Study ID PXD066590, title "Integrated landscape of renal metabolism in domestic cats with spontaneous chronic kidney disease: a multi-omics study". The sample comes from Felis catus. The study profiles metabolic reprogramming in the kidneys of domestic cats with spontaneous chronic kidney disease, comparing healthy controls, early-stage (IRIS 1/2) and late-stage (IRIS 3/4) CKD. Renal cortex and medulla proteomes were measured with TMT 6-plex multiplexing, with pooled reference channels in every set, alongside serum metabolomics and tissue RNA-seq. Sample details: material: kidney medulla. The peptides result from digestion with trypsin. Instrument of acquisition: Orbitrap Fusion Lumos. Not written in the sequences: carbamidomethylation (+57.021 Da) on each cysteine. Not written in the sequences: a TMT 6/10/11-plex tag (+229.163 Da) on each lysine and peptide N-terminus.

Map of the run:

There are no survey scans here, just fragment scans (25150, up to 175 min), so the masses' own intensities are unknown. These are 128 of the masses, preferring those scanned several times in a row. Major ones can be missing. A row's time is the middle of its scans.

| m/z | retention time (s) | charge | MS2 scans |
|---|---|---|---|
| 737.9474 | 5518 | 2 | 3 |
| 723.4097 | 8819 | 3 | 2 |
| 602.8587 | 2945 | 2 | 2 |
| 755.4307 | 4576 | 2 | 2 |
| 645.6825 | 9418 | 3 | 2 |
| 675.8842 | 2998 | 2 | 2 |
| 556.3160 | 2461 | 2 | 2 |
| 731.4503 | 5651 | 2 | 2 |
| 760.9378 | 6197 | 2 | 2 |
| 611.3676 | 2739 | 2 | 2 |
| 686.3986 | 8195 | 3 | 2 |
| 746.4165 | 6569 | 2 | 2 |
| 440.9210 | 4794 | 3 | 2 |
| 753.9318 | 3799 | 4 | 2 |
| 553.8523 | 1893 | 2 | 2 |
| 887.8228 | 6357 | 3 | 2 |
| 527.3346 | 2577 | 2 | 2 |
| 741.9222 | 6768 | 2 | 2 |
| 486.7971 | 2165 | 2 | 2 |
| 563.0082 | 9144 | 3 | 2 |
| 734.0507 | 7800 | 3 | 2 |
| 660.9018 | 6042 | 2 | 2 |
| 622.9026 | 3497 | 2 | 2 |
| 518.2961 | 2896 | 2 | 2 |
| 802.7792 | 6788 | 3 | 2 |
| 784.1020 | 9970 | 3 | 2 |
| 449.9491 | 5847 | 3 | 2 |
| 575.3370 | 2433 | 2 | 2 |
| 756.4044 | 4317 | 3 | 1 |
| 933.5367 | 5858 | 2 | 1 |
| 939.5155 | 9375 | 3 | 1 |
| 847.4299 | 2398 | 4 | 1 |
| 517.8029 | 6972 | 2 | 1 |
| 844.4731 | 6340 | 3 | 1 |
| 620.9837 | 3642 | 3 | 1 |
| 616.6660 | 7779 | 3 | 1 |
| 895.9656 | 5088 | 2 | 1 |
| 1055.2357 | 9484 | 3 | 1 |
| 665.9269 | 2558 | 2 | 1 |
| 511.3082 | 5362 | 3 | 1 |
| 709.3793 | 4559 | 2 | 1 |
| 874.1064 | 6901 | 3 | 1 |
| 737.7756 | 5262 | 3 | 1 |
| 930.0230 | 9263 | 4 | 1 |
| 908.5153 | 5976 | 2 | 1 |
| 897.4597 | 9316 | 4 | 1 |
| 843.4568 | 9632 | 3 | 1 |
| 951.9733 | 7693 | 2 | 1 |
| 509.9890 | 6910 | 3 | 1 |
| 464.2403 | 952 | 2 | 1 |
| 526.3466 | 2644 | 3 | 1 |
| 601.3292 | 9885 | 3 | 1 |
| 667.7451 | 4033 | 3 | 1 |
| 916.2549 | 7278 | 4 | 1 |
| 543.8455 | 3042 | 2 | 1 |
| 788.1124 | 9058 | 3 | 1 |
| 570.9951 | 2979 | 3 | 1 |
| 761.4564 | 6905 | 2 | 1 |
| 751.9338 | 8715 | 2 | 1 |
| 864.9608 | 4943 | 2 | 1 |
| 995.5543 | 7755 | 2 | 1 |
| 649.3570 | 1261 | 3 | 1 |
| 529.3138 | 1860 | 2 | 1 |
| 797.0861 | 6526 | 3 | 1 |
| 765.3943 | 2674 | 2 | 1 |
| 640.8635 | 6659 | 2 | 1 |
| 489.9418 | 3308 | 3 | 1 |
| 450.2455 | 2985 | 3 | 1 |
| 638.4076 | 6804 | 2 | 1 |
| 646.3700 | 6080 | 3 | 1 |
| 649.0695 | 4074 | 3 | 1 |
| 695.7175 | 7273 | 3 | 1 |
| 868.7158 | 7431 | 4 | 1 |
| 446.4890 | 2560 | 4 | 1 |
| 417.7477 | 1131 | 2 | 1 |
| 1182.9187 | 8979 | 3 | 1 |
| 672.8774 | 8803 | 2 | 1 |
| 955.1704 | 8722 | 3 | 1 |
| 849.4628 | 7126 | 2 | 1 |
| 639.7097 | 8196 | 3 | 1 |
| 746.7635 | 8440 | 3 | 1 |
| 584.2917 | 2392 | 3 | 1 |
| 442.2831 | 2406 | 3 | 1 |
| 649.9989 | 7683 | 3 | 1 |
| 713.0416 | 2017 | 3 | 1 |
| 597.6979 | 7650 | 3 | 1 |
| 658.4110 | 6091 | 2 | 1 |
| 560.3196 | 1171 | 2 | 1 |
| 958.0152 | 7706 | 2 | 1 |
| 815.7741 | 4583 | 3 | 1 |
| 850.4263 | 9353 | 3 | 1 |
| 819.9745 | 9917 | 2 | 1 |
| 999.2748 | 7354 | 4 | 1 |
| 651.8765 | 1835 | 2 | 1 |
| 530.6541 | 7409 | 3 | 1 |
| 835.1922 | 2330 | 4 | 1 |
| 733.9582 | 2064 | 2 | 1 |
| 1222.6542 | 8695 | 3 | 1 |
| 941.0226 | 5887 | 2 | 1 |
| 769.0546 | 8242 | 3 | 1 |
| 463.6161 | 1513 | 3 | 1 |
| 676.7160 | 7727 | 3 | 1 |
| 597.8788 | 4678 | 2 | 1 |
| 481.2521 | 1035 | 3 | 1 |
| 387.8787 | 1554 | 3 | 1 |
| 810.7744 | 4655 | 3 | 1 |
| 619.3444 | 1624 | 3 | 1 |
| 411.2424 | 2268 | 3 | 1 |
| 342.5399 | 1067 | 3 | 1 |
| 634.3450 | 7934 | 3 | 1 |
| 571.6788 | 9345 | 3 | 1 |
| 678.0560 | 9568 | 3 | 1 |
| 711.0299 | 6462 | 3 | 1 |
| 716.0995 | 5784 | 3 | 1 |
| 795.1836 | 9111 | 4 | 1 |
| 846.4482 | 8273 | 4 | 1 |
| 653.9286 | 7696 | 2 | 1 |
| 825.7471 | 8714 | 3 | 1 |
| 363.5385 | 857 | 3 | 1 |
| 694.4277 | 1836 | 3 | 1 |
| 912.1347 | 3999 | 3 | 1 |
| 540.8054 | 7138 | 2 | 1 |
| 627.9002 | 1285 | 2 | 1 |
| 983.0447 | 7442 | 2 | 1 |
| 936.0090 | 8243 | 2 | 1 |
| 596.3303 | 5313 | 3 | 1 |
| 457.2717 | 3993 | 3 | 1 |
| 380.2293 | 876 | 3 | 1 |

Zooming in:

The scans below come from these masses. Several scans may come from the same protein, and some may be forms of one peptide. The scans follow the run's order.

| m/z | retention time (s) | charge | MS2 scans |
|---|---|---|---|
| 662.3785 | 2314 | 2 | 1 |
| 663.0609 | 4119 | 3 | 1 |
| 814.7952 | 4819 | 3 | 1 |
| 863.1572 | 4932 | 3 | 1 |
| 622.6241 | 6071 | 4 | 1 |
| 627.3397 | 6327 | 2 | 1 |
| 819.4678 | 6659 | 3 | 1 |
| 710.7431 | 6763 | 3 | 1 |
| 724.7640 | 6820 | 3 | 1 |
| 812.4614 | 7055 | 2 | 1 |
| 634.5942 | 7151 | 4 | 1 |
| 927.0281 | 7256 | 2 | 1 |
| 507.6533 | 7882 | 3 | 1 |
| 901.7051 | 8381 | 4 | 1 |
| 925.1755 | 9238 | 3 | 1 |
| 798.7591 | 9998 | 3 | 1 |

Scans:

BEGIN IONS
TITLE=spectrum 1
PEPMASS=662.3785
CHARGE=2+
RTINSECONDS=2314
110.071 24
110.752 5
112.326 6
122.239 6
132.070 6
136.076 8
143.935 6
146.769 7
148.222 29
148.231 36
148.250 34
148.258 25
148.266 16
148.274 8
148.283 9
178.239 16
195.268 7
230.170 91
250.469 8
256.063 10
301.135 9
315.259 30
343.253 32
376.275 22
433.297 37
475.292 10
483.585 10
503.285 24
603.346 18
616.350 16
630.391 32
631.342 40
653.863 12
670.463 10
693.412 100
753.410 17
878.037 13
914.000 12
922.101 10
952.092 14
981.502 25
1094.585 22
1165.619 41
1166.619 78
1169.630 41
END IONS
Peaks accounted for: 136.076 (Imm-Y) | 230.170 (intact tag) | 315.259 (a1) | 343.253 (b1) | 376.275 (y1) | 433.297 (y2) | 475.292 (a2) | 503.285 (b2) | 603.346 (a3) | 631.342 (b3) | 653.863 (p-NH3 2+) | 693.412 (y4) | 981.502 (y6)
Interpretation: LCQPYGK (confidence 95%)

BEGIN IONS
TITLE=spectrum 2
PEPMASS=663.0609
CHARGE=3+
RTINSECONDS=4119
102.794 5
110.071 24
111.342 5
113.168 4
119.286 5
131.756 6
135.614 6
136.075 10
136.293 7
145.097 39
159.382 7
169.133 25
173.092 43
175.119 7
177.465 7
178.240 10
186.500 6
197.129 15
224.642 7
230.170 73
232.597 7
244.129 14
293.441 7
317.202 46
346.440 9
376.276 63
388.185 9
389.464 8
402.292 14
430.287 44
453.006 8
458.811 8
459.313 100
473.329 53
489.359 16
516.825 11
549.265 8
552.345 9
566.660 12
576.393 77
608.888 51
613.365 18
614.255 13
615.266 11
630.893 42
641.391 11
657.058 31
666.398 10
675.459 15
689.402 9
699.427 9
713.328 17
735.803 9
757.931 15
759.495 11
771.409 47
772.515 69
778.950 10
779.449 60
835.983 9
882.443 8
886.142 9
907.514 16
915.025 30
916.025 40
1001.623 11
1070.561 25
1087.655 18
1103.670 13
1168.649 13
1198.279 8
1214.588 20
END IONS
Peaks accounted for: 230.170 (intact tag) | 317.202 (b1) | 376.276 (y1) | 402.292 (a2) | 430.287 (b2) | 459.313 (y4 2+) | 473.329 (y2) | 516.825 (y5 2+) | 552.345 (y6 2+) | 608.888 (y7 2+) | 657.058 (p-H2O 3+) | 666.398 (y8 2+) | 757.931 (b10 2+) | 771.409 (b5) | 779.449 (y10 2+) | 835.983 (y11 2+) | 1070.561 (b8)
Interpretation: SLPEDLADSKPK (confidence 99%)

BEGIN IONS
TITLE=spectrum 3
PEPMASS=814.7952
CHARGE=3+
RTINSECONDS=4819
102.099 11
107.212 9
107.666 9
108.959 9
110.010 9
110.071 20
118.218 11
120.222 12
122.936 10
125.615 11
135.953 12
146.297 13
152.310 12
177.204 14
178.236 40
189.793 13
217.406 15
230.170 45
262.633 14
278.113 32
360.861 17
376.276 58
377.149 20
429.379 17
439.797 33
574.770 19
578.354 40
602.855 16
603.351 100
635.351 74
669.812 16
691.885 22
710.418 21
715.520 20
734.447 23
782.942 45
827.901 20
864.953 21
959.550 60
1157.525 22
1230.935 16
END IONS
Peaks accounted for: 230.170 (intact tag) | 376.276 (y1) | 578.354 (y3) | 635.351 (b7 2+) | 691.885 (b8 2+) | 715.520 (a3) | 734.447 (y5) | 959.550 (y7)
Interpretation: KGVYM[Oxidation]TDITPQGVAMK (confidence 90%)

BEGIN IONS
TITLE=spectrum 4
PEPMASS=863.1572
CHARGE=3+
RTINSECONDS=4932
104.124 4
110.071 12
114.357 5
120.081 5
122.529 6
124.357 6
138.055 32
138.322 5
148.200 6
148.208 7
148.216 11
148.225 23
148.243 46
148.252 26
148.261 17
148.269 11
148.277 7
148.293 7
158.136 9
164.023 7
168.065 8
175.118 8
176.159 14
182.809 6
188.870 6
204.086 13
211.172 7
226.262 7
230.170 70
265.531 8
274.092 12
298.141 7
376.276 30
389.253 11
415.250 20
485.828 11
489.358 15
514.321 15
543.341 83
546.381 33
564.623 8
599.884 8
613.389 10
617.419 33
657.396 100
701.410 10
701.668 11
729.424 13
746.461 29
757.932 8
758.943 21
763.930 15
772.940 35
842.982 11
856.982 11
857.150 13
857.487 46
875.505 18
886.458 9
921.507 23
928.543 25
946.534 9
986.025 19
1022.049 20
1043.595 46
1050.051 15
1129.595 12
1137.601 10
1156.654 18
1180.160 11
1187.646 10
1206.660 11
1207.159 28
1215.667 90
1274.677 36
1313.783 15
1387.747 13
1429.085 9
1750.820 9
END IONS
Peaks accounted for: 230.170 (intact tag) | 298.141 (internal PAE) | 376.276 (y1) | 415.250 (b2) | 485.828 (b5 2+) | 489.358 (y2) | 514.321 (b3) | 543.341 (b6 2+) | 546.381 (y3) | 599.884 (b7 2+) | 613.389 (b4) | 617.419 (y4) | 657.396 (b8 2+) | 729.424 (b10 2+) | 746.461 (y5) | 763.930 (b11-H2O 2+) | 772.940 (b11 2+) | 856.982 (b13 2+) | 857.150 (p-H2O 3+) | 857.487 (p-NH3 3+) | 875.505 (y6) | 921.507 (b14 2+) | 946.534 (y7) | 986.025 (b15 2+) | 1043.595 (y8) | 1050.051 (b17 2+) | 1187.646 (y10) | 1274.677 (y11) | 1313.783 (b8)
Interpretation: GQVVKDIDSGSPAEEAGLK (confidence 99%)

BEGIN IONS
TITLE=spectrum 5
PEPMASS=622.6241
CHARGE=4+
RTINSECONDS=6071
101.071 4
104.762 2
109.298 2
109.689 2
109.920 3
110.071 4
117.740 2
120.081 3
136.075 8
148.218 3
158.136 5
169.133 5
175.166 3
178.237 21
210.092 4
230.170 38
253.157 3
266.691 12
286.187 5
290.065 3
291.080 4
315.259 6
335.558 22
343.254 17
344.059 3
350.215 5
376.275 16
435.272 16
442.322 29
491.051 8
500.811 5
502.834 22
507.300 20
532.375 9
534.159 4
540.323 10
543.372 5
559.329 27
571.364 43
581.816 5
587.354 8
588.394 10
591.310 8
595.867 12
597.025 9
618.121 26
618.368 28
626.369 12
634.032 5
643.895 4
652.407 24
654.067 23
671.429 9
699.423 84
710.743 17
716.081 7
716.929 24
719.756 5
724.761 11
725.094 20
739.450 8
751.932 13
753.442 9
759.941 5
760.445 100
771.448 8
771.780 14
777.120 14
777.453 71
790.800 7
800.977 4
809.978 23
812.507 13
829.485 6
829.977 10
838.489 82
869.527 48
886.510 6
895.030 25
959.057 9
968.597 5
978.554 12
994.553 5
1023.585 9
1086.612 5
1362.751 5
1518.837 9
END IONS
Peaks accounted for: 101.071 (Imm-Q) | 230.170 (intact tag) | 266.691 (y2 2+) | 315.259 (a1) | 335.558 (y4 3+) | 343.254 (b1) | 376.275 (y1) | 435.272 (y7 3+) | 442.322 (b2) | 502.834 (y4 2+) | 507.300 (y9 3+) | 532.375 (y2) | 540.323 (y10 3+) | 543.372 (a3) | 559.329 (y11 3+) | 571.364 (b3) | 587.354 (y6-NH3 2+) | 595.867 (y6 2+) | 597.025 (y12 3+) | 618.121 (p-H2O 4+) | 618.368 (p-NH3 4+) | 643.895 (y7-NH3 2+) | 652.407 (y7 2+) | 671.429 (a4) | 699.423 (b4) | 716.929 (y8 2+) | 751.932 (y9-NH3 2+) | 760.445 (y9 2+) | 800.977 (y10-H2O 2+) | 809.978 (y10 2+) | 812.507 (b5) | 829.485 (y11-H2O 2+) | 829.977 (y11-NH3 2+) | 838.489 (y11 2+) | 869.527 (b6) | 886.510 (y12-NH3 2+) | 895.030 (y12 2+) | 959.057 (y13 2+) | 968.597 (b7) | 978.554 (b14 2+) | 1023.585 (y14 2+)
Interpretation: LVEQLGVSELADKDRK (confidence 99%)

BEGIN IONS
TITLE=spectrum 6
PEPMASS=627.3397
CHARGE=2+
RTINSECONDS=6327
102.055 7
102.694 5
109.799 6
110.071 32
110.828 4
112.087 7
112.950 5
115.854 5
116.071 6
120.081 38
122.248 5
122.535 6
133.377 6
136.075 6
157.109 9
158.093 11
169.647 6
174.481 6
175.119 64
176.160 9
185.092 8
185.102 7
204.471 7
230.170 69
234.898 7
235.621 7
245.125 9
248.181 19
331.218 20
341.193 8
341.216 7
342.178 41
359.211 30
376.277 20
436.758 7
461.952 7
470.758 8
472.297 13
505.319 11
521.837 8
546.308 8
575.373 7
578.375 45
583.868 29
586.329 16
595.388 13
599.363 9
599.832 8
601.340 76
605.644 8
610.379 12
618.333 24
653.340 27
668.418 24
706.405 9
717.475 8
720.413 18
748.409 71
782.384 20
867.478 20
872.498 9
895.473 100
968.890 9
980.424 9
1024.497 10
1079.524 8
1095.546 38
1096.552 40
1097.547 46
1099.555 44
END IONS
Peaks accounted for: 102.055 (Imm-E) | 112.087 (Imm-R-NH3) | 120.081 (Imm-F) | 157.109 (y1-H2O) | 158.093 (y1-NH3) | 175.119 (y1) | 185.092 (internal PS) | 230.170 (intact tag) | 245.125 (y2-NH3) | 331.218 (a1) | 341.193 (y3-H2O) | 342.178 (y3-NH3) | 359.211 (b1) | 472.297 (b2) | 601.340 (b3) | 618.333 (p-H2O 2+) | 653.340 (y5) | 720.413 (a4) | 748.409 (b4) | 782.384 (y6) | 867.478 (a5) | 895.473 (b5)
Interpretation: EIEFFPSR (confidence 99%)

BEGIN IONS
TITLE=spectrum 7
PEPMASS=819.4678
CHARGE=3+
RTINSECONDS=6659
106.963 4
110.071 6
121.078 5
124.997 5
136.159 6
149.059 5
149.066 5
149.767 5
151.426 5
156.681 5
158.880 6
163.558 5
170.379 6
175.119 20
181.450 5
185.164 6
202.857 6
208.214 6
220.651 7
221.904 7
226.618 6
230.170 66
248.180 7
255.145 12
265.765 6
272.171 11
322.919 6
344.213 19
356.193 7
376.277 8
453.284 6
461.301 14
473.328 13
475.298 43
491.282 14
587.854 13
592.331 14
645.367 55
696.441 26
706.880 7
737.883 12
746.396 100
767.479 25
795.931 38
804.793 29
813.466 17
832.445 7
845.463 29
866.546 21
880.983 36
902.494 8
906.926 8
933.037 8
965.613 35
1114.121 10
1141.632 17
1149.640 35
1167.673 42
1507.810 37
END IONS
Peaks accounted for: 175.119 (y1) | 230.170 (intact tag) | 255.145 (y2-NH3) | 272.171 (y2) | 344.213 (b1) | 356.193 (y3-NH3) | 475.298 (b4 2+) | 491.282 (b2) | 587.854 (b6 2+) | 592.331 (b3) | 645.367 (b7 2+) | 696.441 (y6) | 737.883 (b9-NH3 2+) | 746.396 (b9 2+) | 767.479 (y7) | 795.931 (b10 2+) | 813.466 (p-H2O 3+) | 845.463 (b11 2+) | 866.546 (y8) | 880.983 (b12 2+) | 933.037 (y15 2+) | 965.613 (y9) | 1167.673 (y11) | 1507.810 (y14)
Interpretation: NFTKPQDSDVVAPLITPR (confidence 99%)

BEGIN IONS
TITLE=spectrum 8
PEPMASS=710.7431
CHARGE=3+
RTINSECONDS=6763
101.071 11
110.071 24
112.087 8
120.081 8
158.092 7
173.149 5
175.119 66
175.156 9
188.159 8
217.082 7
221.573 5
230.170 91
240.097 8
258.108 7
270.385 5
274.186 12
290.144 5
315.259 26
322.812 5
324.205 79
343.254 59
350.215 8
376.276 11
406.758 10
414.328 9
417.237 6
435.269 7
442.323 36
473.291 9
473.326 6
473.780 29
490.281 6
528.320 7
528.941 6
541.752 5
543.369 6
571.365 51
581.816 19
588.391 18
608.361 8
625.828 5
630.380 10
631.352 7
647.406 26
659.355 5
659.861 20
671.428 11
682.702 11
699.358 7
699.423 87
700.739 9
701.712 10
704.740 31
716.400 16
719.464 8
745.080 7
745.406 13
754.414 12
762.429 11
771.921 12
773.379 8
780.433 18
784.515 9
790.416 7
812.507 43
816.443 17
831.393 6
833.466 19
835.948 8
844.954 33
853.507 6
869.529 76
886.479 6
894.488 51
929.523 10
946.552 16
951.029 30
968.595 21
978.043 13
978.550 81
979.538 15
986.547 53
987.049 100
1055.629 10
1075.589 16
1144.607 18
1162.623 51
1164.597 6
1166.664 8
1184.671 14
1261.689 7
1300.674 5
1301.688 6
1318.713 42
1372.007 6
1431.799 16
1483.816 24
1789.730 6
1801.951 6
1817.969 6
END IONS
Compared with scan 5, this peptide measures about 357.26 Da lighter. Recurring here: that scan's b1, b2, b3, b4, b5, b6, b7 and b14 2+. Moved by the same mass, divided by the ion's charge: scan 5's y2 to 175.119 (y1 here), y4 2+ to 324.205 (y3 2+ here), y6 2+ to 417.237 (y5 2+ here), y7 2+ to 473.780 (y6 2+ here), y9 2+ to 581.816 (y8 2+ here).
Peaks accounted for: 101.071 (Imm-Q) | 112.087 (Imm-R-NH3) | 158.092 (y1-NH3) | 175.119 (y1) | 217.082 (internal SE) | 230.170 (intact tag) | 240.097 (internal EQ-H2O) | 258.108 (internal EQ) | 290.144 (y2) | 315.259 (a1) | 324.205 (y3 2+) | 343.254 (b1) | 414.328 (a2) | 417.237 (y5 2+) | 442.323 (b2) | 473.291 (internal DK) | 473.780 (y6 2+) | 543.369 (a3) | 571.365 (b3) | 581.816 (y8 2+) | 630.380 (y3-NH3) | 631.352 (y9 2+) | 647.406 (y3) | 659.355 (internal ADKD) | 659.861 (y10 2+) | 671.428 (a4) | 699.423 (b4) | 704.740 (p-H2O 3+) | 716.400 (y11 2+) | 745.406 (y4-NH3) | 762.429 (y4) | 771.921 (y12-NH3 2+) | 780.433 (y12 2+) | 784.515 (a5) | 812.507 (b5) | 816.443 (y5-NH3) | 833.466 (y5) | 835.948 (y13-H2O 2+) | 844.954 (y13 2+) | 869.529 (b6) | 894.488 (y14 2+) | 929.523 (y6-NH3) | 946.552 (y6) | 968.595 (b7) | 978.550 (b14 2+) | 1055.629 (b8) | 1075.589 (y7) | 1144.607 (y8-H2O) | 1162.623 (y8) | 1166.664 (b9-H2O) | 1184.671 (b9) | 1261.689 (y9) | 1301.688 (y10-NH3) | 1318.713 (y10) | 1431.799 (y11) | 1483.816 (b12)
Interpretation: LVEQLGVSELADKDR (confidence 99%)

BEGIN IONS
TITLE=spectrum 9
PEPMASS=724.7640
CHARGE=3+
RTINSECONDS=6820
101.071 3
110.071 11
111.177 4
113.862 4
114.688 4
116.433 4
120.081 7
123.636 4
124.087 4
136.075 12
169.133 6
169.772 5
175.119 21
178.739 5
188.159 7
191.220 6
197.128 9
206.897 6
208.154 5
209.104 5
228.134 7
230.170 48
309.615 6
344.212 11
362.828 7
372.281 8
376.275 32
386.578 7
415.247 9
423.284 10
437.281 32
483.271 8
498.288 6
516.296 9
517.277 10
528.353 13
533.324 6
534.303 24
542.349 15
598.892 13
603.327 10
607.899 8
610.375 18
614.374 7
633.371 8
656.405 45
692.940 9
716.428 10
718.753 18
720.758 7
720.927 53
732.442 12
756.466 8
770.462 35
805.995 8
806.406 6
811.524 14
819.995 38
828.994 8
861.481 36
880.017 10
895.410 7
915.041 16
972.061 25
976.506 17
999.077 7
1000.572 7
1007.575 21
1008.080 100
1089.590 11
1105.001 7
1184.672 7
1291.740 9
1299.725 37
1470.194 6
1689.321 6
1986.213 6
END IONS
Peaks accounted for: 136.075 (Imm-Y) | 169.133 (internal VP-CO) | 175.119 (y1) | 197.128 (internal VP) | 230.170 (intact tag) | 344.212 (b1) | 415.247 (b2) | 437.281 (b4 2+) | 498.288 (b3-H2O) | 516.296 (b3) | 517.277 (y4-NH3) | 534.303 (y4) | 542.349 (b6 2+) | 598.892 (b7 2+) | 633.371 (y5) | 656.405 (b8 2+) | 718.753 (p-H2O 3+) | 720.927 (b9 2+) | 732.442 (y6) | 770.462 (b10 2+) | 819.995 (b11 2+) | 828.994 (y12 2+) | 861.481 (y7) | 915.041 (y14 2+) | 976.506 (y8) | 1089.590 (y9) | 1184.672 (y10-H2O) | 1299.725 (y11)
Interpretation: NATKPLLDEVVPVYR (confidence 99%)

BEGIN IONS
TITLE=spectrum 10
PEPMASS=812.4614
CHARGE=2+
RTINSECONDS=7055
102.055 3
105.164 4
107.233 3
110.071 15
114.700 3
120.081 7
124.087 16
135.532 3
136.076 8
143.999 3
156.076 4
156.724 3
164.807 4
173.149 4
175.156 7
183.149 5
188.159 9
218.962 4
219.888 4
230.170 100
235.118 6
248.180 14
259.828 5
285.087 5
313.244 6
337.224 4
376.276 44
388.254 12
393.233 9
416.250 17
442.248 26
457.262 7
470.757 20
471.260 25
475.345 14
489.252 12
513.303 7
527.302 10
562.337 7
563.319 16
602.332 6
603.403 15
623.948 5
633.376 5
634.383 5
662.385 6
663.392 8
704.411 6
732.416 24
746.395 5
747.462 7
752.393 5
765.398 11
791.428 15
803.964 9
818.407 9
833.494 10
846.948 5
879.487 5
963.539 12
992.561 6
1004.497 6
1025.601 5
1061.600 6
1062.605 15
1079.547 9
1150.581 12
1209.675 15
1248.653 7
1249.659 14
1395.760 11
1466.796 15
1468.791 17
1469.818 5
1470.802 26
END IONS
Peaks accounted for: 102.055 (Imm-E) | 120.081 (Imm-F) | 230.170 (intact tag) | 376.276 (y1) | 388.254 (a1) | 416.250 (b1) | 475.345 (y2) | 563.319 (b2) | 603.403 (y4) | 662.385 (b3) | 791.428 (b4) | 833.494 (y6) | 1061.600 (y8) | 1248.653 (b9)
Interpretation: WFVETEGAVK (confidence 99%)

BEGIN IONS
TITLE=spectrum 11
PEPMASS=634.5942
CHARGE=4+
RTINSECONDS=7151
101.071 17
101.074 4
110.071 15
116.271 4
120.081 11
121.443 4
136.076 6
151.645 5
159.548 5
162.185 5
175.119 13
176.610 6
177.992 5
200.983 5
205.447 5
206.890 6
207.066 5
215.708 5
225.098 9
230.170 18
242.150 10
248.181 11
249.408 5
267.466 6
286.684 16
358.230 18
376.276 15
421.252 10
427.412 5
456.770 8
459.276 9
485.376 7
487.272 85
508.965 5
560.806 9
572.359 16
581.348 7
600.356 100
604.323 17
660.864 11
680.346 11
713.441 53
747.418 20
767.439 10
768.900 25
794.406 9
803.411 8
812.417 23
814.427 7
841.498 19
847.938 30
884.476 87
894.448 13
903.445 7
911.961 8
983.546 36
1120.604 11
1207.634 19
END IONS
Peaks accounted for: 101.071 (Imm-Q) | 110.071 (Imm-H) | 175.119 (y1) | 225.098 (internal SH) | 230.170 (intact tag) | 242.150 (internal LQ) | 358.230 (b1) | 459.276 (a2) | 487.272 (b2) | 560.806 (y9 2+) | 572.359 (a3) | 600.356 (b3) | 604.323 (y10 2+) | 660.864 (y11 2+) | 713.441 (b4) | 747.418 (y6) | 768.900 (y13 2+) | 803.411 (y14-H2O 2+) | 812.417 (y14 2+) | 841.498 (b5) | 847.938 (y15 2+) | 884.476 (y7) | 903.445 (y16-NH3 2+) | 911.961 (y16 2+) | 983.546 (y8) | 1120.604 (y9) | 1207.634 (y10)
Interpretation: QEILQASSELSHVHIQSMLR (confidence 99%)

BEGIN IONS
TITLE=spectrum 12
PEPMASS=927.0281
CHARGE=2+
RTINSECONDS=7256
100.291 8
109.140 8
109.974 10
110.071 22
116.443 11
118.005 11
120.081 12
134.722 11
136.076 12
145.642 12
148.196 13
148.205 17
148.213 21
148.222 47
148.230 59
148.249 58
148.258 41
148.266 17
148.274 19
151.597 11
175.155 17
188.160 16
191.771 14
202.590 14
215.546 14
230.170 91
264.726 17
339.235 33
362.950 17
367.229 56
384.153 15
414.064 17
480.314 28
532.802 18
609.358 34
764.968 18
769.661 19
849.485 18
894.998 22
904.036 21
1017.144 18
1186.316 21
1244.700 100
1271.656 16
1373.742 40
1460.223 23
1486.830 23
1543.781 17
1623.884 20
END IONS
Peaks accounted for: 110.071 (Imm-H) | 120.081 (Imm-F) | 230.170 (intact tag) | 339.235 (a1) | 367.229 (b1) | 480.314 (b2) | 609.358 (b3) | 1244.700 (y11) | 1373.742 (y12) | 1486.830 (y13)
Interpretation: HLEPALAFQLELSR (confidence 60%); else anything else (confidence 40%)

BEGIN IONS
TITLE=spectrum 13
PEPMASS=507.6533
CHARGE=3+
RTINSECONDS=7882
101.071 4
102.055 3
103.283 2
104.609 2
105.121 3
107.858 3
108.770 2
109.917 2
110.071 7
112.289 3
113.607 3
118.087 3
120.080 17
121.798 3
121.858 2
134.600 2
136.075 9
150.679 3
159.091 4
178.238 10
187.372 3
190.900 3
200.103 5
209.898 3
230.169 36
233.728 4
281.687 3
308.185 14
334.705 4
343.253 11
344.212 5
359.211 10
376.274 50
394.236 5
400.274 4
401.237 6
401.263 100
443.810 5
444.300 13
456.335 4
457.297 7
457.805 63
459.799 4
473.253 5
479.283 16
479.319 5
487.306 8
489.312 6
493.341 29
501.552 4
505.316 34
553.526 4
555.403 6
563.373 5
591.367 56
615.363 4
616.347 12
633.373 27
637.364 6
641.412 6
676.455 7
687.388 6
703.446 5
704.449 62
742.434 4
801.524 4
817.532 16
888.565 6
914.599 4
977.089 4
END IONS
Peaks accounted for: 101.071 (Imm-Q) | 102.055 (Imm-E) | 120.080 (Imm-F) | 200.103 (internal AQ) | 230.169 (intact tag) | 308.185 (y3-H2O 2+) | 343.253 (b1) | 376.274 (y1) | 444.300 (b2) | 487.306 (y2-H2O) | 505.316 (y2) | 563.373 (a3) | 591.367 (b3) | 615.363 (y3-H2O) | 616.347 (y3-NH3) | 633.373 (y3) | 676.455 (a4) | 687.388 (y4-NH3) | 704.449 (b4) | 817.532 (b5) | 888.565 (b6)
Interpretation: ITFLIAQEK (confidence 99%)

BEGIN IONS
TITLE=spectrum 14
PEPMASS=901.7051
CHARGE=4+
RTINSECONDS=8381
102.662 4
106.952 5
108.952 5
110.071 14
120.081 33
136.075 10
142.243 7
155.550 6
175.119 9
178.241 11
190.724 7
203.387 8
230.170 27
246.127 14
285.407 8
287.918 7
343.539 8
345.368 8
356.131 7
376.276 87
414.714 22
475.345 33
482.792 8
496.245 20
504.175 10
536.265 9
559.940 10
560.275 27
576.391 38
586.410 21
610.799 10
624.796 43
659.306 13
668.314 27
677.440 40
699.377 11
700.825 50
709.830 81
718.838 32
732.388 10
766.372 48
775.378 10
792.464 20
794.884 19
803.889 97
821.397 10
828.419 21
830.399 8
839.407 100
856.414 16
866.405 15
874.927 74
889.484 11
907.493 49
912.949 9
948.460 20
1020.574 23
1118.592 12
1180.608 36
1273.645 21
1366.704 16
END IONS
Peaks accounted for: 110.071 (Imm-H) | 120.081 (Imm-F) | 136.075 (Imm-Y) | 230.170 (intact tag) | 376.276 (y1) | 414.714 (b5 2+) | 475.345 (y2) | 496.245 (b6 2+) | 504.175 (internal CLDD) | 560.275 (b7 2+) | 576.391 (y3) | 624.796 (b8 2+) | 659.306 (b9-H2O 2+) | 668.314 (b9 2+) | 677.440 (y4) | 699.377 (b4) | 709.830 (b10-H2O 2+) | 718.838 (b10 2+) | 766.372 (b11-H2O 2+) | 775.378 (b11 2+) | 792.464 (y5) | 794.884 (b12-H2O 2+) | 803.889 (b12 2+) | 828.419 (b5) | 830.399 (b13-H2O 2+) | 839.407 (b13 2+) | 866.405 (b14-NH3 2+) | 874.927 (b14 2+) | 889.484 (y6-H2O) | 907.493 (y6) | 948.460 (b15 2+) | 1020.574 (y7) | 1180.608 (y8) | 1366.704 (y10)
Interpretation: GQFHEYQESTIGAAFLTQSVCLDDTTVK (confidence 99%)

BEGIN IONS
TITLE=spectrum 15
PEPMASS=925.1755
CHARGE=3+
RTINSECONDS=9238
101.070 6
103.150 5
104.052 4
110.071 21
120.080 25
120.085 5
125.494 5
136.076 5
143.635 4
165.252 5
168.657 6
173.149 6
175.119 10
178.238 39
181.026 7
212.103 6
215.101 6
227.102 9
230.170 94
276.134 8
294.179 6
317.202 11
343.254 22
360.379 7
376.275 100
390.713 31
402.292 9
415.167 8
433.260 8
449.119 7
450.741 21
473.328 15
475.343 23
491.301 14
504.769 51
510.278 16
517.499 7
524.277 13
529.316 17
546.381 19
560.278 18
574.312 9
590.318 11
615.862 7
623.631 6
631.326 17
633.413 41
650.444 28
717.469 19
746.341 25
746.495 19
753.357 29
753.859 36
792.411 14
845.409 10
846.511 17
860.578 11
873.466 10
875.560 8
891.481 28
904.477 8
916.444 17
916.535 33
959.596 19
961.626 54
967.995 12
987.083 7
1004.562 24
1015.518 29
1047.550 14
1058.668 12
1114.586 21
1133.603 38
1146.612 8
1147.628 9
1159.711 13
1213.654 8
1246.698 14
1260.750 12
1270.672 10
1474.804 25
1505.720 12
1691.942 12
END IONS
Peaks accounted for: 104.052 (Imm-M) | 175.119 (y1) | 230.170 (intact tag) | 343.254 (b1) | 560.278 (y5) | 650.444 (b4) | 746.341 (y7) | 845.409 (y8) | 860.578 (b6) | 916.444 (y9) | 961.626 (b7) | 1015.518 (y10) | 1114.586 (y11) | 1213.654 (y12) | 1270.672 (y13)
Interpretation: LPPLPLTPGMEGAGVVVAVGEGVNDR (confidence 99%)

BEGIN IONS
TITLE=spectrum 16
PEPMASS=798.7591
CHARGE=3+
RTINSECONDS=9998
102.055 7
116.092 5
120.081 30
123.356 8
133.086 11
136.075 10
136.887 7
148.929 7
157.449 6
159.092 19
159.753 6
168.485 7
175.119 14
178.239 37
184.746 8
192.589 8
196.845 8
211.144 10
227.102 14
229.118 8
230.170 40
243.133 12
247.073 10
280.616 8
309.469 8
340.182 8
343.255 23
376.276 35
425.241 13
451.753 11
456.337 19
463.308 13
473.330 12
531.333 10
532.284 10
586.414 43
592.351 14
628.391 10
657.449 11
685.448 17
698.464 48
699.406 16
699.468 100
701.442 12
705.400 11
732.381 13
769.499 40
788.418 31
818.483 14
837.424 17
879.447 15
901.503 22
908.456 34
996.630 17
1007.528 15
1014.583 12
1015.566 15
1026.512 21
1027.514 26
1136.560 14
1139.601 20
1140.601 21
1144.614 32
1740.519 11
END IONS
Peaks accounted for: 102.055 (Imm-E) | 120.081 (Imm-F) | 175.119 (y1) | 230.170 (intact tag) | 343.255 (b1) | 456.337 (b2) | 698.464 (b4) | 699.468 (b4 iso1) | 769.499 (b5) | 837.424 (y7) | 908.456 (y8) | 1007.528 (y9) | 1015.566 (b7) | 1136.560 (y10) | 1144.614 (b8)
Interpretation: LLLEAMDELEVAFNNTSVR via the M+1 peak (confidence 99%)

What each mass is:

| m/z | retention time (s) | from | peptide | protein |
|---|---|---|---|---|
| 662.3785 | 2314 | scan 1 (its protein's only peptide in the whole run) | LCQPYGK | RBMS1 (rests on one peptide) |
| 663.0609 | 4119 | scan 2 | SLPEDLADSKPK | SAMHD1 |
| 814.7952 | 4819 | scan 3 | KGVYM[Oxidation]TDITPQGVAMK | PDZK1 |
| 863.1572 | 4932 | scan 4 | GQVVKDIDSGSPAEEAGLK | PDZK1 |
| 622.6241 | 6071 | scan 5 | LVEQLGVSELADKDRK | ACACB |
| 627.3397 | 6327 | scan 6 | EIEFFPSR | ACACB |
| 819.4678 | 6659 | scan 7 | NFTKPQDSDVVAPLITPR | SAMHD1 |
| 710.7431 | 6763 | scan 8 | LVEQLGVSELADKDR | ACACB |
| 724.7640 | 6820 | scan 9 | NATKPLLDEVVPVYR | ACBD3 |
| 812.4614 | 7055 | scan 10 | WFVETEGAVK | ACACB |
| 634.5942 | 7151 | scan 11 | QEILQASSELSHVHIQSMLR | ACACB |
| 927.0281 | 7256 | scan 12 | HLEPALAFQLELSR (uncertain) | ACACB, if the peptide is right |
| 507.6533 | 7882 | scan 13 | ITFLIAQEK | ACACB |
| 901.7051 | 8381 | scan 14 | GQFHEYQESTIGAAFLTQSVCLDDTTVK | RAB5B |
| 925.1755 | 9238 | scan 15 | LPPLPLTPGMEGAGVVVAVGEGVNDR | VAT1 |
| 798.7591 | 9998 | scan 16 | LLLEAMDELEVAFNNTSVR via the M+1 peak | ACACB |

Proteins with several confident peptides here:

- Scans 2 and 7: 2 peptides of Deoxynucleoside triphosphate triphosphohydrolase SAMHD1 (SAMHD1, M3WHZ0). These scans cover residues 475-486 and 578-595 of its 627 residues.
- Scans 3 and 4: 2 peptides of PDZ domain-containing protein (PDZK1, A0ABI7ZKX1). These scans cover residues 231-246 and 340-358 of its 592 residues.
- Scans 5, 6, 8, 10, 11, 13 and 16: 7 peptides of acetyl-CoA carboxylase (ACACB, A0ABI8AE72). These scans cover residues 1459-1467, 1566-1584, 2031-2038, 2256-2271, 2339-2358 and 2360-2369 of its 2456 residues. Scan 12 may belong here too.